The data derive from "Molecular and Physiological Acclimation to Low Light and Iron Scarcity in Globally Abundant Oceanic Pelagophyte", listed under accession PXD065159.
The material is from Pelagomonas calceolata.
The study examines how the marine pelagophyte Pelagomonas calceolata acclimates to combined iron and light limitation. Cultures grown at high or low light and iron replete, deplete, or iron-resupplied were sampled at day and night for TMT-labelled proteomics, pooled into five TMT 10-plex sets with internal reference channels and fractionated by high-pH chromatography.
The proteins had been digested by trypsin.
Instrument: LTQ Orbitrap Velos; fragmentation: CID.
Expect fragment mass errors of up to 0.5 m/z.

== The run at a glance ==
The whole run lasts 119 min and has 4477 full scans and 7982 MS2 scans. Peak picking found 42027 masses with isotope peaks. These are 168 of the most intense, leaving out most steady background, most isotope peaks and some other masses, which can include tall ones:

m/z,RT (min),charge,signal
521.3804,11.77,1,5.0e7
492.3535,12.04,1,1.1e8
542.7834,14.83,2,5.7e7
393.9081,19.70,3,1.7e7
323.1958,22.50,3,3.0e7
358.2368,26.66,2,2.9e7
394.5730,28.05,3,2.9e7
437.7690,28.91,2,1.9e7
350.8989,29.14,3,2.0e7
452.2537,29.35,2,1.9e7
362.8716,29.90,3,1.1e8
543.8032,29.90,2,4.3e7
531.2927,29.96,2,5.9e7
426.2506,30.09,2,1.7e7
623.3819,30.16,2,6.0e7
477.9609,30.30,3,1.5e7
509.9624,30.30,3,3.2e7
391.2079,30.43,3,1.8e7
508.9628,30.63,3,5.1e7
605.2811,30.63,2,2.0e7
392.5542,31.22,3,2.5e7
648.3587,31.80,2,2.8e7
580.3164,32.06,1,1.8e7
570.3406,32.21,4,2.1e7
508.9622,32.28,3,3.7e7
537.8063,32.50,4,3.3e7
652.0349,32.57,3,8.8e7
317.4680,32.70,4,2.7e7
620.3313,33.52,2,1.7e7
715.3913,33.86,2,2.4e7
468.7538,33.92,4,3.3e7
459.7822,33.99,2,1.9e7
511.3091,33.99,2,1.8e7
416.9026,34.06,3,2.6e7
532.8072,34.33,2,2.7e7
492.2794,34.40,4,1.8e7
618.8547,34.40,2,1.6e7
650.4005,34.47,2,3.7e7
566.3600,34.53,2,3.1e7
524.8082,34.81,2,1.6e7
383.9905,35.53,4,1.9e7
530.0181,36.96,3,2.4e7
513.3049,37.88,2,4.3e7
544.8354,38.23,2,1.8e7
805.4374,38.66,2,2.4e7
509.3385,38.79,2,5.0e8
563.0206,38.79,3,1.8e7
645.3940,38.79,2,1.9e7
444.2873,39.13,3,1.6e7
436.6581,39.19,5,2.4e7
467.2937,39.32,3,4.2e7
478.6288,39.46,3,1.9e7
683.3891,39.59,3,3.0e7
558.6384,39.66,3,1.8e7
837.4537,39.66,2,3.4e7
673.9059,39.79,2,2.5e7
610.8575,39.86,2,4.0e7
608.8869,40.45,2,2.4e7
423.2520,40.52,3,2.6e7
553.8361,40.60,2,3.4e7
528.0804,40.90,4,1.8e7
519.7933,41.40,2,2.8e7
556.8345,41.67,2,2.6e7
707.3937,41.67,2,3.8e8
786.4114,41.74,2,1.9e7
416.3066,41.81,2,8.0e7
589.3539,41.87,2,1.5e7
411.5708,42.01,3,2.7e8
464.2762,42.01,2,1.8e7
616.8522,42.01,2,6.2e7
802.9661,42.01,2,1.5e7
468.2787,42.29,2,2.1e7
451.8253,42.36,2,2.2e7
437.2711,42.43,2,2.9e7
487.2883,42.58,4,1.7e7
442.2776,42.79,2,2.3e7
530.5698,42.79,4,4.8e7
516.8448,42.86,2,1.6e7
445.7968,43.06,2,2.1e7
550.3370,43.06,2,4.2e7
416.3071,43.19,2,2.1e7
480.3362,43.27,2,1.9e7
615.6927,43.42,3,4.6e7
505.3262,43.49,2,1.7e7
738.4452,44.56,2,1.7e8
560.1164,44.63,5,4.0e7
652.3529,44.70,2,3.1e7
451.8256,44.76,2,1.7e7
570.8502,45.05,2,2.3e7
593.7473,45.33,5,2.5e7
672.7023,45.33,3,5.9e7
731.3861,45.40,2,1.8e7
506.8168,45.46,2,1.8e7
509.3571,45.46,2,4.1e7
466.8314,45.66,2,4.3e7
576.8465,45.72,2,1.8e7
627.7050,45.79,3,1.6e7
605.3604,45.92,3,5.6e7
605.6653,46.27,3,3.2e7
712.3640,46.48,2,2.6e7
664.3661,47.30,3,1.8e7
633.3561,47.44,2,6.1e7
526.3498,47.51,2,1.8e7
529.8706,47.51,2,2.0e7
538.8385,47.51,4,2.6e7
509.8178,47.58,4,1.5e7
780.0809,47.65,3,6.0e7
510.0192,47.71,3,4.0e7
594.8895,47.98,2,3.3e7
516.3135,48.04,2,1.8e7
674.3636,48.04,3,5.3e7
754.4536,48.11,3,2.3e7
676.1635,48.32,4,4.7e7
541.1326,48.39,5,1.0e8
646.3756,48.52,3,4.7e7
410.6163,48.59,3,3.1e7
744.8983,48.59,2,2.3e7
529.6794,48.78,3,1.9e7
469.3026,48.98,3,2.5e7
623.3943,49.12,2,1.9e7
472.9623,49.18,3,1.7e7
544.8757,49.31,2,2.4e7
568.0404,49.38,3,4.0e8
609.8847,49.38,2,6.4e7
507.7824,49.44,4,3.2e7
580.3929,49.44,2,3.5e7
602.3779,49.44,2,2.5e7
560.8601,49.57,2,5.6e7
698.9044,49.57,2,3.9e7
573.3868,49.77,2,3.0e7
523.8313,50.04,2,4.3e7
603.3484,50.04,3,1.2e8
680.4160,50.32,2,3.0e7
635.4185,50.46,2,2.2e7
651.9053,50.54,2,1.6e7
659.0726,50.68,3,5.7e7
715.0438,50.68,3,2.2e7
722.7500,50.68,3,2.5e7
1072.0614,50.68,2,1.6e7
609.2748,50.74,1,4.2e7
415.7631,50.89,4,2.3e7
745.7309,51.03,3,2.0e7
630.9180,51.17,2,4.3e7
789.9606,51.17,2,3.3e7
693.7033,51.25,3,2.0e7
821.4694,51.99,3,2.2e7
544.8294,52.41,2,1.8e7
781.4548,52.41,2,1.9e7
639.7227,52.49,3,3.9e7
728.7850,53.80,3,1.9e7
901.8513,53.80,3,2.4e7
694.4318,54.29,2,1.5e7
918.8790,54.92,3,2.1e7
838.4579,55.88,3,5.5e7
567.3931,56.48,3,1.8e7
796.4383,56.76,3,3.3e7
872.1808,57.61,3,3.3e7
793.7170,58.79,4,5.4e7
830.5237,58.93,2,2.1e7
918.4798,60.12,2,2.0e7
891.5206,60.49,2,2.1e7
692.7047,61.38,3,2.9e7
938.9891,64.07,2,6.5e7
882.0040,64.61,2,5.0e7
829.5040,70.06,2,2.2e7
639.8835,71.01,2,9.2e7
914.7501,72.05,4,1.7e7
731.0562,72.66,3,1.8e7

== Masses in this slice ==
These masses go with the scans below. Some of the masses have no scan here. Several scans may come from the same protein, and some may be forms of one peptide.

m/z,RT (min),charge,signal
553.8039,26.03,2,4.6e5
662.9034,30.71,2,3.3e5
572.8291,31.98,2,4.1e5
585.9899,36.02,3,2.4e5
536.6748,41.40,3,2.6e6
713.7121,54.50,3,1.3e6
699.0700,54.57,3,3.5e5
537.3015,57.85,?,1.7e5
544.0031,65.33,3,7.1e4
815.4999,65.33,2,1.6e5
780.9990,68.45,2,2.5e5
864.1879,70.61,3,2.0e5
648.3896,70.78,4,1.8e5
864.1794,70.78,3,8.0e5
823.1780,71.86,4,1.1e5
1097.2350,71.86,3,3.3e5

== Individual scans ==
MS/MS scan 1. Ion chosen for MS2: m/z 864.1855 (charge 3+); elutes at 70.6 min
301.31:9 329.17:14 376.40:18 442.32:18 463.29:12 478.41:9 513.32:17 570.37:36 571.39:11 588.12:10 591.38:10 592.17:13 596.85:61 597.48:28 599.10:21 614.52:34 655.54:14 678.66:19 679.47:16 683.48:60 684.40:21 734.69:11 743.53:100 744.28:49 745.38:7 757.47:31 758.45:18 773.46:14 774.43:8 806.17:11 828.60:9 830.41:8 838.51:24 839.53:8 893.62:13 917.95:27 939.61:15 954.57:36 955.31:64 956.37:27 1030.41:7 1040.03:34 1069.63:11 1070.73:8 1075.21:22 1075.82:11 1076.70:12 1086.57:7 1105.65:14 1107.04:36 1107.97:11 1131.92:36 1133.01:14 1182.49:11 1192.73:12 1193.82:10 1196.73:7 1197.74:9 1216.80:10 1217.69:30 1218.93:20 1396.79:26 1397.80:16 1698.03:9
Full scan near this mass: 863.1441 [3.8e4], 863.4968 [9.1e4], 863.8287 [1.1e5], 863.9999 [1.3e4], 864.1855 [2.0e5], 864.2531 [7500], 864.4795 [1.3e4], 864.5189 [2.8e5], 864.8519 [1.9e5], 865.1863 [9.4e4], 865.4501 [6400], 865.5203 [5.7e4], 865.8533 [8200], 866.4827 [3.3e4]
Peak identities: 743.53 y10++, 683.48 b5, 954.57 y14++, 1131.92 y18++, 570.37 b4, 614.52 y8++, 1040.03 y16++, 757.47 y6, 917.95 b13++, 1075.21 y17++, 684.40 b5 iso1, 758.45 y6 iso1, 442.32 b2, 513.32 b3, 655.54 a5, 329.17 b1, 1105.65 b9, 893.62 b7, 571.39 b4 iso1, 734.69 y10-H2O++, 1216.80 b10-H2O, 301.31 a1, 1698.03 y12, 1030.41 b15++, 1086.57 b16++
Peptide: [TMT6plex]-VLAGLPLPDEEK[TMT6plex]LPQLFPR
Confidence in the match: 99%

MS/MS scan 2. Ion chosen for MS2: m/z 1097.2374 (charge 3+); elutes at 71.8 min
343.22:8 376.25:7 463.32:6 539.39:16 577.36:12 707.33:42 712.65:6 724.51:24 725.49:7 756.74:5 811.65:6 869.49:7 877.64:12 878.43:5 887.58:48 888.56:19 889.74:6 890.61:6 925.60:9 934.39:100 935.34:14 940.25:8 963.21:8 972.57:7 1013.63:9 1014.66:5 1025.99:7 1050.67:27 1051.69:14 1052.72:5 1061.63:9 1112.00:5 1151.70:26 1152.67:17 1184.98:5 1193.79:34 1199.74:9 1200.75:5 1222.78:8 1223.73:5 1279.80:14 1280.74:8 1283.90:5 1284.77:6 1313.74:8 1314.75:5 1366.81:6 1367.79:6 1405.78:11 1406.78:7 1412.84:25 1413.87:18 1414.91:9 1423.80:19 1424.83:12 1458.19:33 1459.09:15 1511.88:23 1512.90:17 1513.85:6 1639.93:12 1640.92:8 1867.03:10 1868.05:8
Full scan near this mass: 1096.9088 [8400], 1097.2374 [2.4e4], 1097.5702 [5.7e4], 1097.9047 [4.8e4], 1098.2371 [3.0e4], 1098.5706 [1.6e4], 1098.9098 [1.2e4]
Peak identities: 934.39 b16++, 887.58 y5, 1458.19 b26++, 1050.67 y6, 1151.70 y7, 1412.84 b12, 724.51 y4, 1511.88 b13, 1423.80 y11, 888.56 y5 iso1, 1413.87 b12 iso1, 1512.90 b13 iso1, 1152.67 y7 iso1, 539.39 b3, 1051.69 y6 iso1, 1279.80 y9, 877.64 b15++, 1424.83 y11 iso1, 577.36 y3, 1639.93 b14, 1867.03 b16, 1199.74 b10, 1013.63 b9, 343.22 b1, 1868.05 b16 iso1, 1640.92 b14 iso1, 1280.74 y9 iso1, 1222.78 y8, 1313.74 b11, 725.49 y4 iso1, 869.49 y5-H2O, 376.25 y1, 463.32 y2, 1366.81 y10, 712.65 y11++, 1283.90 b23++, 756.74 b13++, 1200.75 b10 iso1, 1223.73 y8 iso1, 1314.75 b11 iso1, 1014.66 b9 iso1
Peptide: [TMT6plex]-LPVGGGTSDWNVVQNLGSGATYYFNSK[TMT6plex]
Confidence in the match: 99%

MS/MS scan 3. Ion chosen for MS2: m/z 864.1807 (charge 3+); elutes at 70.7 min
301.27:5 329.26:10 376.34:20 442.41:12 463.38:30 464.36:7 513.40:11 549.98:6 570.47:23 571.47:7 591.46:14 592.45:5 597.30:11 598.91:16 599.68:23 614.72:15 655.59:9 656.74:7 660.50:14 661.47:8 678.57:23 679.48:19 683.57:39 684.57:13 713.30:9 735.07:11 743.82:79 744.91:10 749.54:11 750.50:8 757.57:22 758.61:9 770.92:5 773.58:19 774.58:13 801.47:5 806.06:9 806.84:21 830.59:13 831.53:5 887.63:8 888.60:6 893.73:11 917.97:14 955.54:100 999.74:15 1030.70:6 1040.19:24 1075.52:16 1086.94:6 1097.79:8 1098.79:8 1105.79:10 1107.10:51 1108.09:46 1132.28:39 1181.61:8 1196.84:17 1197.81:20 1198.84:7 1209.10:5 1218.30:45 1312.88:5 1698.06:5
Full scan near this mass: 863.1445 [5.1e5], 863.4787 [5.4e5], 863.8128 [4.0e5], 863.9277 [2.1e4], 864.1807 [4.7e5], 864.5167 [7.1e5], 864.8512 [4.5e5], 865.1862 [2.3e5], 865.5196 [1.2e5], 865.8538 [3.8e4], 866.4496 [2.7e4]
The same precursor as scan 1 and at about the same time. Shared peaks include scan 1's b9, b13++, b16++, y6, y8++, y10++, y12 and y17++.
Peak identities: 743.82 y10++, 683.57 b5, 570.47 b4, 757.57 y6, 1075.52 y17++, 614.72 y8++, 660.50 y5, 917.97 b13++, 684.57 b5 iso1, 442.41 b2, 513.40 b3, 893.73 b7, 1105.79 b9, 329.26 b1, 655.59 a5, 758.61 y6 iso1, 661.47 y5 iso1, 571.47 b4 iso1, 1086.94 b16++, 301.27 a1, 1209.10 b18++, 1698.06 y12
Peptide: [TMT6plex]-VLAGLPLPDEEK[TMT6plex]LPQLFPR
Confidence in the match: 99%

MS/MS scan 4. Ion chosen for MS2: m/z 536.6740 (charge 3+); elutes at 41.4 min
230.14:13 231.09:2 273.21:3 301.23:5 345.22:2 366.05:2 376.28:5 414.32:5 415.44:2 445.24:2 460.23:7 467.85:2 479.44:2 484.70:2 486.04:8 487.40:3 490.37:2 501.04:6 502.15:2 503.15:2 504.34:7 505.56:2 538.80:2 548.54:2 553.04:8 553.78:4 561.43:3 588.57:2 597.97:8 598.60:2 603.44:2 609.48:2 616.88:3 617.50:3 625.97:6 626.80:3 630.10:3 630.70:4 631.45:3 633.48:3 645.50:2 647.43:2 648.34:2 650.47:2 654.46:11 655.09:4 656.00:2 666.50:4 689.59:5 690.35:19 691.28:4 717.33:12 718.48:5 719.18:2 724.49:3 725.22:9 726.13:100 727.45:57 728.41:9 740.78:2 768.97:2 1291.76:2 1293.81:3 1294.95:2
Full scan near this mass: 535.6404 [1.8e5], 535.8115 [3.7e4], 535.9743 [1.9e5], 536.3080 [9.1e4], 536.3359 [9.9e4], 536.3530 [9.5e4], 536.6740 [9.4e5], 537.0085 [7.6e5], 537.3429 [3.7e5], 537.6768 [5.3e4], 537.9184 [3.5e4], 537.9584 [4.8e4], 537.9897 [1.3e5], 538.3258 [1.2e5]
Peak identities: 690.35 y4, 654.46 y7++, 553.04 b6++, 597.97 y6++, 504.34 y2, 414.32 b2, 301.23 b1, 376.28 y1, 691.28 y4 iso1, 273.21 a1, 561.43 b3, 616.88 b7++, 633.48 y3, 487.40 y2-NH3, 415.44 b2 iso1
Peptide: [TMT6plex]-ALFK[TMT6plex]GEQK[TMT6plex]
Confidence in the match: 99%

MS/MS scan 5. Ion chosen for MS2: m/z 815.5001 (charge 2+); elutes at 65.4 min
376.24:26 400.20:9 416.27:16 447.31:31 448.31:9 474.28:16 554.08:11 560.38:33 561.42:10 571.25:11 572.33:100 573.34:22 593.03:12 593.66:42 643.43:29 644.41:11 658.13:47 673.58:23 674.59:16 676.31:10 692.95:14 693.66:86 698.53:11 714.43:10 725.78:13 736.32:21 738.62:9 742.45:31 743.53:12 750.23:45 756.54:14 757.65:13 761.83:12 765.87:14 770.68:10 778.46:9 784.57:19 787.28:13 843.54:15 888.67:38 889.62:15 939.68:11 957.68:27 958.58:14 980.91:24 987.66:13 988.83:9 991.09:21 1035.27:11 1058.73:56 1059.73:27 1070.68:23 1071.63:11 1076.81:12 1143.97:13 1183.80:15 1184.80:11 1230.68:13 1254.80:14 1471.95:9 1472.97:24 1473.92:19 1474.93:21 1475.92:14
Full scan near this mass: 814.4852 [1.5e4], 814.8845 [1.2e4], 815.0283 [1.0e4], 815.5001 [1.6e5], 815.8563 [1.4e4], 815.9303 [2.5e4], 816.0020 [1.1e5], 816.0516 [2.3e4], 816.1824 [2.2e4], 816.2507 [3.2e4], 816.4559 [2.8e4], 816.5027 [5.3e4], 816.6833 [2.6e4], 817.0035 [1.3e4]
Peak identities: 572.33 b4, 1058.73 y8, 888.67 y6, 560.38 y3, 742.45 b6, 447.31 y2, 643.43 b5, 1059.73 y8 iso1, 957.68 b8, 376.24 y1, 1070.68 b9, 673.58 y4, 573.34 b4 iso1, 784.57 y5-NH3, 889.62 y6 iso1, 1183.80 b10, 958.58 b8 iso1, 1254.80 b11, 987.66 y7, 1230.68 y10, 743.53 b6 iso1, 644.41 b5 iso1, 1071.63 b9 iso1, 1184.80 b10 iso1, 561.42 y3 iso1, 448.31 y2 iso1, 400.20 b2, 988.83 y7 iso1
Peptide: [TMT6plex]-GLGDAVSQILAK[TMT6plex]
Confidence in the match: 99%

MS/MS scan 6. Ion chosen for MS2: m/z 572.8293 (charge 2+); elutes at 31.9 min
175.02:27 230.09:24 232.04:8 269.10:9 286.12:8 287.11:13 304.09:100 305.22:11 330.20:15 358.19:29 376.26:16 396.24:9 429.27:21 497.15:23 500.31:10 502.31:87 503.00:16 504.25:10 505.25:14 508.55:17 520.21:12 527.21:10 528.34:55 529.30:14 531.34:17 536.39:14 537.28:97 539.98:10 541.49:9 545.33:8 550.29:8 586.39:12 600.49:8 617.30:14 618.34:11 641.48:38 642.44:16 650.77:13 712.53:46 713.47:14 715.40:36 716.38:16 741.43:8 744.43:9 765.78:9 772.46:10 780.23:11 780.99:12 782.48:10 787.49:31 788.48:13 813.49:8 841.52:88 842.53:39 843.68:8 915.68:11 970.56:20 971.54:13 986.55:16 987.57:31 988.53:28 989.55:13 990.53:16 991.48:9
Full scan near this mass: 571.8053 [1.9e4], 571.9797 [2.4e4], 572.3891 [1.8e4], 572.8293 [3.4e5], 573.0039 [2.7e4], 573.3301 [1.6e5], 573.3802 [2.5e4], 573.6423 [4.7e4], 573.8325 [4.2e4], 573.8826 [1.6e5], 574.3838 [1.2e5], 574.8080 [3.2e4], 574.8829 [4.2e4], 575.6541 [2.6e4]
Peak identities: 304.09 y2, 841.52 b6, 528.34 b3, 712.53 b5, 842.53 b6 iso1, 641.48 b4, 787.49 y7, 358.19 b1, 175.02 y1, 429.27 b2, 970.56 b7, 716.38 y6, 642.44 b4 iso1, 330.20 a1, 617.30 y5, 713.47 b5 iso1, 529.30 b3 iso1, 788.48 y7 iso1, 287.11 y2-NH3, 971.54 b7 iso1, 500.31 a3, 504.25 y4, 813.49 a6, 600.49 y5-NH3, 286.12 y2-H2O
Peptide: [TMT6plex]-QAVIAEER
Confidence in the match: 99%

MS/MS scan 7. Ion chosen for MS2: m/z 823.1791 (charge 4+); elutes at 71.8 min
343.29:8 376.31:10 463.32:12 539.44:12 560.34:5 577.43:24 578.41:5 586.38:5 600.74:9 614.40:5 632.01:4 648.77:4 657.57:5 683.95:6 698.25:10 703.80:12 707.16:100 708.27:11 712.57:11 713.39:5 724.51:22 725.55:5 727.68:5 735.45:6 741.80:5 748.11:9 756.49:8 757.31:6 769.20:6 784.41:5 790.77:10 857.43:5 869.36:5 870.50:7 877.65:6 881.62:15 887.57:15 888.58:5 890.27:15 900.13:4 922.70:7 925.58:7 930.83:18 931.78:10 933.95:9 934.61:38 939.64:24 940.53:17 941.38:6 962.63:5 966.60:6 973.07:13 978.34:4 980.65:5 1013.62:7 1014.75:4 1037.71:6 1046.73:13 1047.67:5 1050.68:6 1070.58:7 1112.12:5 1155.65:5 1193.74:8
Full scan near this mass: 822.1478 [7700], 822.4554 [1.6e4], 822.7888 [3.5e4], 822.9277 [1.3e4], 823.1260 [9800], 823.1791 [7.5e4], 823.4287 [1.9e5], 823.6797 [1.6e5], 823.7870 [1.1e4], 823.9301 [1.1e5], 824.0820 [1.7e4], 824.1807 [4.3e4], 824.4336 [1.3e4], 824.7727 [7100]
The same neutral mass as scan 2, at another charge and at about the same time. The peaks in common include that scan's b16++, y1, y2, y3, y4, y5, y6 and y11++.
Peak identities: 707.16 b12++, 577.43 y3, 939.64 y15++, 724.51 y4, 887.57 y5, 890.27 y14++, 539.44 b3, 463.32 y2, 712.57 y11++, 376.31 y1, 933.95 b16++, 756.49 b13++, 343.29 b1, 1013.62 b9, 877.65 b15++, 683.95 y10++, 1050.68 y6, 888.58 y5 iso1, 725.55 y4 iso1, 560.34 y3-NH3, 962.63 b17++, 1014.75 b9 iso1
Peptide: [TMT6plex]-LPVGGGTSDWNVVQNLGSGATYYFNSK[TMT6plex]
Confidence in the match: 99%

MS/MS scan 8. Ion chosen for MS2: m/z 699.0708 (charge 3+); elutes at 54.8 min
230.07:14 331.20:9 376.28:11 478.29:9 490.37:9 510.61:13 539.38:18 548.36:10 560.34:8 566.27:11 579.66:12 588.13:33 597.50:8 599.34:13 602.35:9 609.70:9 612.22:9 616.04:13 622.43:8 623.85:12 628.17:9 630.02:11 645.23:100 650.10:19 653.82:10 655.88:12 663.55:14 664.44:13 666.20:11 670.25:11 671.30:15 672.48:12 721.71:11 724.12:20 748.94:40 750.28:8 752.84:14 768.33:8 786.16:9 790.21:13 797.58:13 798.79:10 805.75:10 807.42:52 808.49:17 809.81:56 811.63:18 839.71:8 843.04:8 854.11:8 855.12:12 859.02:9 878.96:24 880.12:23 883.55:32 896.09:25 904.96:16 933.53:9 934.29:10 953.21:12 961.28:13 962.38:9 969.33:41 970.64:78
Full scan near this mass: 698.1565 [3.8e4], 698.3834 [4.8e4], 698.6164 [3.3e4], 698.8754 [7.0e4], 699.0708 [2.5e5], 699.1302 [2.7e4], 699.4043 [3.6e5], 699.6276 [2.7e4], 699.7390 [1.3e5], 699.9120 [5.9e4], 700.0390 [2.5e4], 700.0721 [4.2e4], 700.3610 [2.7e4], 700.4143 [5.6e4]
Peak identities: 645.23 b8++, 809.81 y13++, 807.42 y7, 724.12 b10++, 808.49 y7 iso1, 510.61 y9++ or b5++, 797.58 b11++, 961.28 b14++, 331.20 b1, 478.29 b2, 854.11 b12++
Peptide: [TMT6plex]-TFPSK[TMT6plex]GPDASFLTIR
Confidence in the match: 50%

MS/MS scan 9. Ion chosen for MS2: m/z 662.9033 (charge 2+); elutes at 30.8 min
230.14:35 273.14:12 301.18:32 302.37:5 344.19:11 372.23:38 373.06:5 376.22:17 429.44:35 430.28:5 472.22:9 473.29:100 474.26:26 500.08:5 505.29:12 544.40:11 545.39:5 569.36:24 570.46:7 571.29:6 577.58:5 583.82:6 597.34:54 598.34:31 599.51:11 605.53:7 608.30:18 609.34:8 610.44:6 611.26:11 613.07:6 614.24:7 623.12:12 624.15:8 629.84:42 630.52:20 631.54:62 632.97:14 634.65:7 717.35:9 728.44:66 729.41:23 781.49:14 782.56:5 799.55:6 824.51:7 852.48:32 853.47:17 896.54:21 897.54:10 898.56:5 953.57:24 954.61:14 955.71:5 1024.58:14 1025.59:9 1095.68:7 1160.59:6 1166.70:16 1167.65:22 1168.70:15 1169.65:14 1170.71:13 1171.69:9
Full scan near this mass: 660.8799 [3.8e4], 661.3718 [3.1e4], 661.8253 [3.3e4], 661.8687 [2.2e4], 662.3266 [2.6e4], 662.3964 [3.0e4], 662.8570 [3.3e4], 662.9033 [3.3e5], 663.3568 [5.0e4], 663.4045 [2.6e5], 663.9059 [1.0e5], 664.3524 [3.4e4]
Peak identities: 473.29 y2, 728.44 y5, 631.54 y4, 597.34 b5, 372.23 b2, 429.44 b3, 852.48 b8, 301.18 b1, 474.26 y2 iso1, 953.57 y8, 569.36 a5, 729.41 y5 iso1, 896.54 y7, 376.22 y1, 853.47 b8 iso1, 954.61 y8 iso1, 781.49 b7 or y6-H2O, 1024.58 y9, 273.14 a1, 544.40 y3, 344.19 a2, 897.54 y7 iso1, 1025.59 y9 iso1, 824.51 a8, 799.55 y6, 373.06 b2 iso1, 545.39 y3 iso1, 430.28 b3 iso1
Peptide: [TMT6plex]-AAGPAPSAPK[TMT6plex]
Confidence in the match: 99%

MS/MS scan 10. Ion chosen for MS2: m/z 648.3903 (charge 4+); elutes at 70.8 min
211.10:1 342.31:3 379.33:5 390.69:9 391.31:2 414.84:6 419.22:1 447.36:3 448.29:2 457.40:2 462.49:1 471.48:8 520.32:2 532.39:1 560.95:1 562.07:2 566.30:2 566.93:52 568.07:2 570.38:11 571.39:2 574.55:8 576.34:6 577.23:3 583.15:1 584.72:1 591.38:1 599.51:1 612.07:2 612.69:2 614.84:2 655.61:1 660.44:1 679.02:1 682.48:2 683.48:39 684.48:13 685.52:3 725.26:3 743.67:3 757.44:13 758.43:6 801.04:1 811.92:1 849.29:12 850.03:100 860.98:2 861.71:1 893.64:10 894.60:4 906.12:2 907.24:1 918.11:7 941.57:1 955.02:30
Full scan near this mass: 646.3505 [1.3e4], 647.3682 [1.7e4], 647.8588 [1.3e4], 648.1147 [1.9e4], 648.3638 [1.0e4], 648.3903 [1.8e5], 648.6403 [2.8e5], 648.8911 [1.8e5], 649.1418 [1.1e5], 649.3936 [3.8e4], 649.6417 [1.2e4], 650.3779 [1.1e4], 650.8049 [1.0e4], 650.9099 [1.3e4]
Same neutral mass as scan 1, in a different charge state and at about the same time. The peaks in common include that scan's b4, b5, b7, y6, y10++ and y14++.
Peak identities: 566.93 y12+++, 683.48 b5, 955.02 y14++, 757.44 y6, 684.48 b5 iso1, 849.29 y12++, 570.38 b4, 893.64 b7, 390.69 b6++, 758.43 y6 iso1, 379.33 y6++, 894.60 b7 iso1, 743.67 y10++, 571.39 b4 iso1, 860.98 b12++, 906.12 y13++
Peptide: [TMT6plex]-VLAGLPLPDEEK[TMT6plex]LPQLFPR
Confidence in the match: 99%

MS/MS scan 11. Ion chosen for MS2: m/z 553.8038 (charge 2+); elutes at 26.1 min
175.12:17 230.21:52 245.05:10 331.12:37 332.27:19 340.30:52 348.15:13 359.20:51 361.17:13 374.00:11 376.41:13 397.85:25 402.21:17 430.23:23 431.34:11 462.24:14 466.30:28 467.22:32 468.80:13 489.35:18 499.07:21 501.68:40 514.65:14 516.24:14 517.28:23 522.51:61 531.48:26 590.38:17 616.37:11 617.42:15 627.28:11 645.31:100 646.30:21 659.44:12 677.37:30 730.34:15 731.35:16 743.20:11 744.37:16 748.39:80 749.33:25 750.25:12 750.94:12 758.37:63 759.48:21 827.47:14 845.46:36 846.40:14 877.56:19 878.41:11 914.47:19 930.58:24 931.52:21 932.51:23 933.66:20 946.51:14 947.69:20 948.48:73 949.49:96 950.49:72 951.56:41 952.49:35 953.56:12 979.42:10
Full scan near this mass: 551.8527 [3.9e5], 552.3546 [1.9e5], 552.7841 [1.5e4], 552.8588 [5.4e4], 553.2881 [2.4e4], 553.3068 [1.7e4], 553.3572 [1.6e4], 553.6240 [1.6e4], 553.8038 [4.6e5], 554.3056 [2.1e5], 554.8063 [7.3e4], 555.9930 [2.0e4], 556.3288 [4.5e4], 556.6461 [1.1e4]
Peak identities: 645.31 b4, 748.39 y7, 758.37 b5, 359.20 b1, 331.12 a1, 845.46 b6, 677.37 y6, 749.33 y7 iso1, 430.23 b2, 517.28 b3, 932.51 b7, 759.48 b5 iso1, 646.30 b4 iso1, 914.47 b7-H2O, 489.35 a3, 402.21 a2, 175.12 y1, 590.38 y5, 731.35 y7-NH3, 462.24 y4, 846.40 b6 iso1, 827.47 b6-H2O, 627.28 b4-H2O
Peptide: [TMT6plex]-EASQLSSR
Confidence in the match: 99%

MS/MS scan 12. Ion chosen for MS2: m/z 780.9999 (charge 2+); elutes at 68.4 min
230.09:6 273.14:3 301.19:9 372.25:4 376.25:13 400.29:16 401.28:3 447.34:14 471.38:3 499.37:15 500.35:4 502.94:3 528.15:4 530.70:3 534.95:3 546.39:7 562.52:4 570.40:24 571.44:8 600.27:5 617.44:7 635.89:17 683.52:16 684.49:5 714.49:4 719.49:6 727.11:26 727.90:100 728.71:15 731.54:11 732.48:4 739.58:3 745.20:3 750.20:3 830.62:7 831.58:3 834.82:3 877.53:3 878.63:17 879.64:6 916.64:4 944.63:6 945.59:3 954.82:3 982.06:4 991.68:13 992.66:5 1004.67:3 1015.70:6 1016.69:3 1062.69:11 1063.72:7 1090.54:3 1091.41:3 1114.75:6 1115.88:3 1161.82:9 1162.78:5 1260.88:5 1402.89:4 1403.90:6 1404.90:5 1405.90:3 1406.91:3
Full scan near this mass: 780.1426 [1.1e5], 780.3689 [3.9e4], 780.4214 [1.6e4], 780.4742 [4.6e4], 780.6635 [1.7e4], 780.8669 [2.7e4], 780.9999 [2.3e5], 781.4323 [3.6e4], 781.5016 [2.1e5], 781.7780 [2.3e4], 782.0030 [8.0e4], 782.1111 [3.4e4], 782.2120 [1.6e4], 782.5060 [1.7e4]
Peak identities: 570.40 b4, 878.63 y6, 400.29 b2, 683.52 b5, 499.37 b3, 447.34 y2, 376.25 y1, 991.68 y7, 731.54 y5, 1062.69 y8, 301.19 b1, 1161.82 y9, 571.44 b4 iso1, 617.44 y4, 546.39 y3, 1063.72 y8 iso1, 830.62 b6, 1015.70 b8, 879.64 y6 iso1, 1114.75 b9, 944.63 b7, 992.66 y7 iso1, 1162.78 y9 iso1, 1260.88 y10, 684.49 b5 iso1, 372.25 a2, 916.64 a7, 500.35 b3 iso1, 732.48 y5 iso1, 714.49 y5-NH3, 945.59 b7 iso1, 1115.88 b9 iso1, 831.58 b6 iso1, 1016.69 b8 iso1, 401.28 b2 iso1, 471.38 a3
Peptide: [TMT6plex]-AVVALFNAVAK[TMT6plex]
Confidence in the match: 99%

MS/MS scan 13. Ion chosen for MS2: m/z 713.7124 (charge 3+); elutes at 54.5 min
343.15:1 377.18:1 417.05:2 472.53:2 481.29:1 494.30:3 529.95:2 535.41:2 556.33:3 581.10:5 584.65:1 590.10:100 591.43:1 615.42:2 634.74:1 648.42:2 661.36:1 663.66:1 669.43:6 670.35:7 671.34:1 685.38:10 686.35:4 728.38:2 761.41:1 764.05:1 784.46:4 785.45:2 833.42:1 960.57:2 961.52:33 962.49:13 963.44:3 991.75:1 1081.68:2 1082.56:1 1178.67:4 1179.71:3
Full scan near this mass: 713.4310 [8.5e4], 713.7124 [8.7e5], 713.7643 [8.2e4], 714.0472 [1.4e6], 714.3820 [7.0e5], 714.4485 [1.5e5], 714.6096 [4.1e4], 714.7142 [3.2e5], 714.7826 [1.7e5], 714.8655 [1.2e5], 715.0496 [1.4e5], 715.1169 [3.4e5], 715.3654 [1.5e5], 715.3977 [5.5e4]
Peak identities: no assignments
Peptide: none found

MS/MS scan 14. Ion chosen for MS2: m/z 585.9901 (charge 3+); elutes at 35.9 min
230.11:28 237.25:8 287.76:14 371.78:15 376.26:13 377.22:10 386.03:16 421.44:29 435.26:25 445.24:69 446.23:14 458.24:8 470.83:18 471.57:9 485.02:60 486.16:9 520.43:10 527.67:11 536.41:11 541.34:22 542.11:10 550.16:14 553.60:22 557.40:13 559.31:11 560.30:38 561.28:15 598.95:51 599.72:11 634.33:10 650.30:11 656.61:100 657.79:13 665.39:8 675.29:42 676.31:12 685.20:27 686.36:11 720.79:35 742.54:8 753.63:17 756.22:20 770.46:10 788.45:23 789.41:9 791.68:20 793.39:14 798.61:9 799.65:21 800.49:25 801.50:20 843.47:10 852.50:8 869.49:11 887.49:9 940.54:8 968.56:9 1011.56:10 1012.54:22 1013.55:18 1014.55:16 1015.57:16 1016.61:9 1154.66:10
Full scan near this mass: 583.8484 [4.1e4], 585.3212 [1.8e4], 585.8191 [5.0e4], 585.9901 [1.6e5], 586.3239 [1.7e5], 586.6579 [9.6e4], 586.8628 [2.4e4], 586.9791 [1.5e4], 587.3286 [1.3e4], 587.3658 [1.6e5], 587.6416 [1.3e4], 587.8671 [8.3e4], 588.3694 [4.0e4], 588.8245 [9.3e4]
Peak identities: 656.61 b10++, 445.24 y5, 485.02 b7++, 598.95 b9++, 675.29 y7, 560.30 y6, 720.79 b12++ or y14++, 685.20 b11++, 435.26 b6++ or y9-H2O++, 788.45 y8, 541.34 b8++, 756.22 b13++, 791.68 b14++, 561.28 y6 iso1, 446.23 y5 iso1, 676.31 y7 iso1, 869.49 b6, 770.46 b5, 1154.66 y12, 887.49 y9, 968.56 b7, 789.41 y8 iso1, 852.50 b6-NH3, 940.54 a7, 237.25 b2++, 742.54 a5
Peptide: [TMT6plex]-SREPAVVLDDGAAAR
Confidence in the match: 99%

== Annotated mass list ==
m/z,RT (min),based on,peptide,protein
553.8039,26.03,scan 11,[TMT6plex]-EASQLSSR,Tudor domain-containing protein (A0A8J2T1M5)
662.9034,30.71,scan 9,[TMT6plex]-AAGPAPSAPK[TMT6plex],WW domain-containing protein (A0A7S4E5Y6)
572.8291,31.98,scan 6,[TMT6plex]-QAVIAEER,Tudor domain-containing protein (A0A8J2T1M5)
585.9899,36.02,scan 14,[TMT6plex]-SREPAVVLDDGAAAR,Tudor domain-containing protein (A0A8J2T1M5)
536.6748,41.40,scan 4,[TMT6plex]-ALFK[TMT6plex]GEQK[TMT6plex],WW domain-containing protein (A0A7S4E5Y6)
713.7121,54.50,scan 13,unassigned,-
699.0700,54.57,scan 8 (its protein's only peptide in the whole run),[TMT6plex]-TFPSK[TMT6plex]GPDASFLTIR (uncertain),"Carboxypeptidase (A0A8J2X293), if the peptide is right (rests on one peptide)"
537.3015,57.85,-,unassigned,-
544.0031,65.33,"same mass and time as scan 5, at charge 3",[TMT6plex]-GLGDAVSQILAK[TMT6plex],Uncharacterized protein (A0A6S8UDC6)
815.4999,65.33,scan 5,[TMT6plex]-GLGDAVSQILAK[TMT6plex],Uncharacterized protein (A0A6S8UDC6)
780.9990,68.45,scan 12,[TMT6plex]-AVVALFNAVAK[TMT6plex],Uncharacterized protein (A0A6S8UDC6)
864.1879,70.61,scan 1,[TMT6plex]-VLAGLPLPDEEK[TMT6plex]LPQLFPR,Carbamoyl phosphate synthase arginine-specific large chain (A0A8J2SHG6)
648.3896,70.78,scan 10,[TMT6plex]-VLAGLPLPDEEK[TMT6plex]LPQLFPR,Carbamoyl phosphate synthase arginine-specific large chain (A0A8J2SHG6)
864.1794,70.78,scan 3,[TMT6plex]-VLAGLPLPDEEK[TMT6plex]LPQLFPR,Carbamoyl phosphate synthase arginine-specific large chain (A0A8J2SHG6)
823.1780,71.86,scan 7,[TMT6plex]-LPVGGGTSDWNVVQNLGSGATYYFNSK[TMT6plex],WW domain-containing protein (A0A7S4E5Y6)
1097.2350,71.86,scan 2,[TMT6plex]-LPVGGGTSDWNVVQNLGSGATYYFNSK[TMT6plex],WW domain-containing protein (A0A7S4E5Y6)

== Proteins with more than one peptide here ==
- Scans 2, 4, 7 and 9: 3 peptides of WW domain-containing protein (PCAL00307_LOCUS8052, A0A7S4E5Y6). These scans cover residues 161-187, 251-258 and 289-298 of its 316 residues.
- Scans 5 and 12: 2 peptides of Uncharacterized protein (PCAL00307_LOCUS9955, A0A6S8UDC6). These scans cover residues 2-13 and 80-90 of its 100 residues.
- Scans 6, 11 and 14: 3 peptides of Tudor domain-containing protein (PECAL_6P01930, A0A8J2T1M5). These scans cover residues 663-677, 1503-1510 and 1556-1563 of its 2107 residues.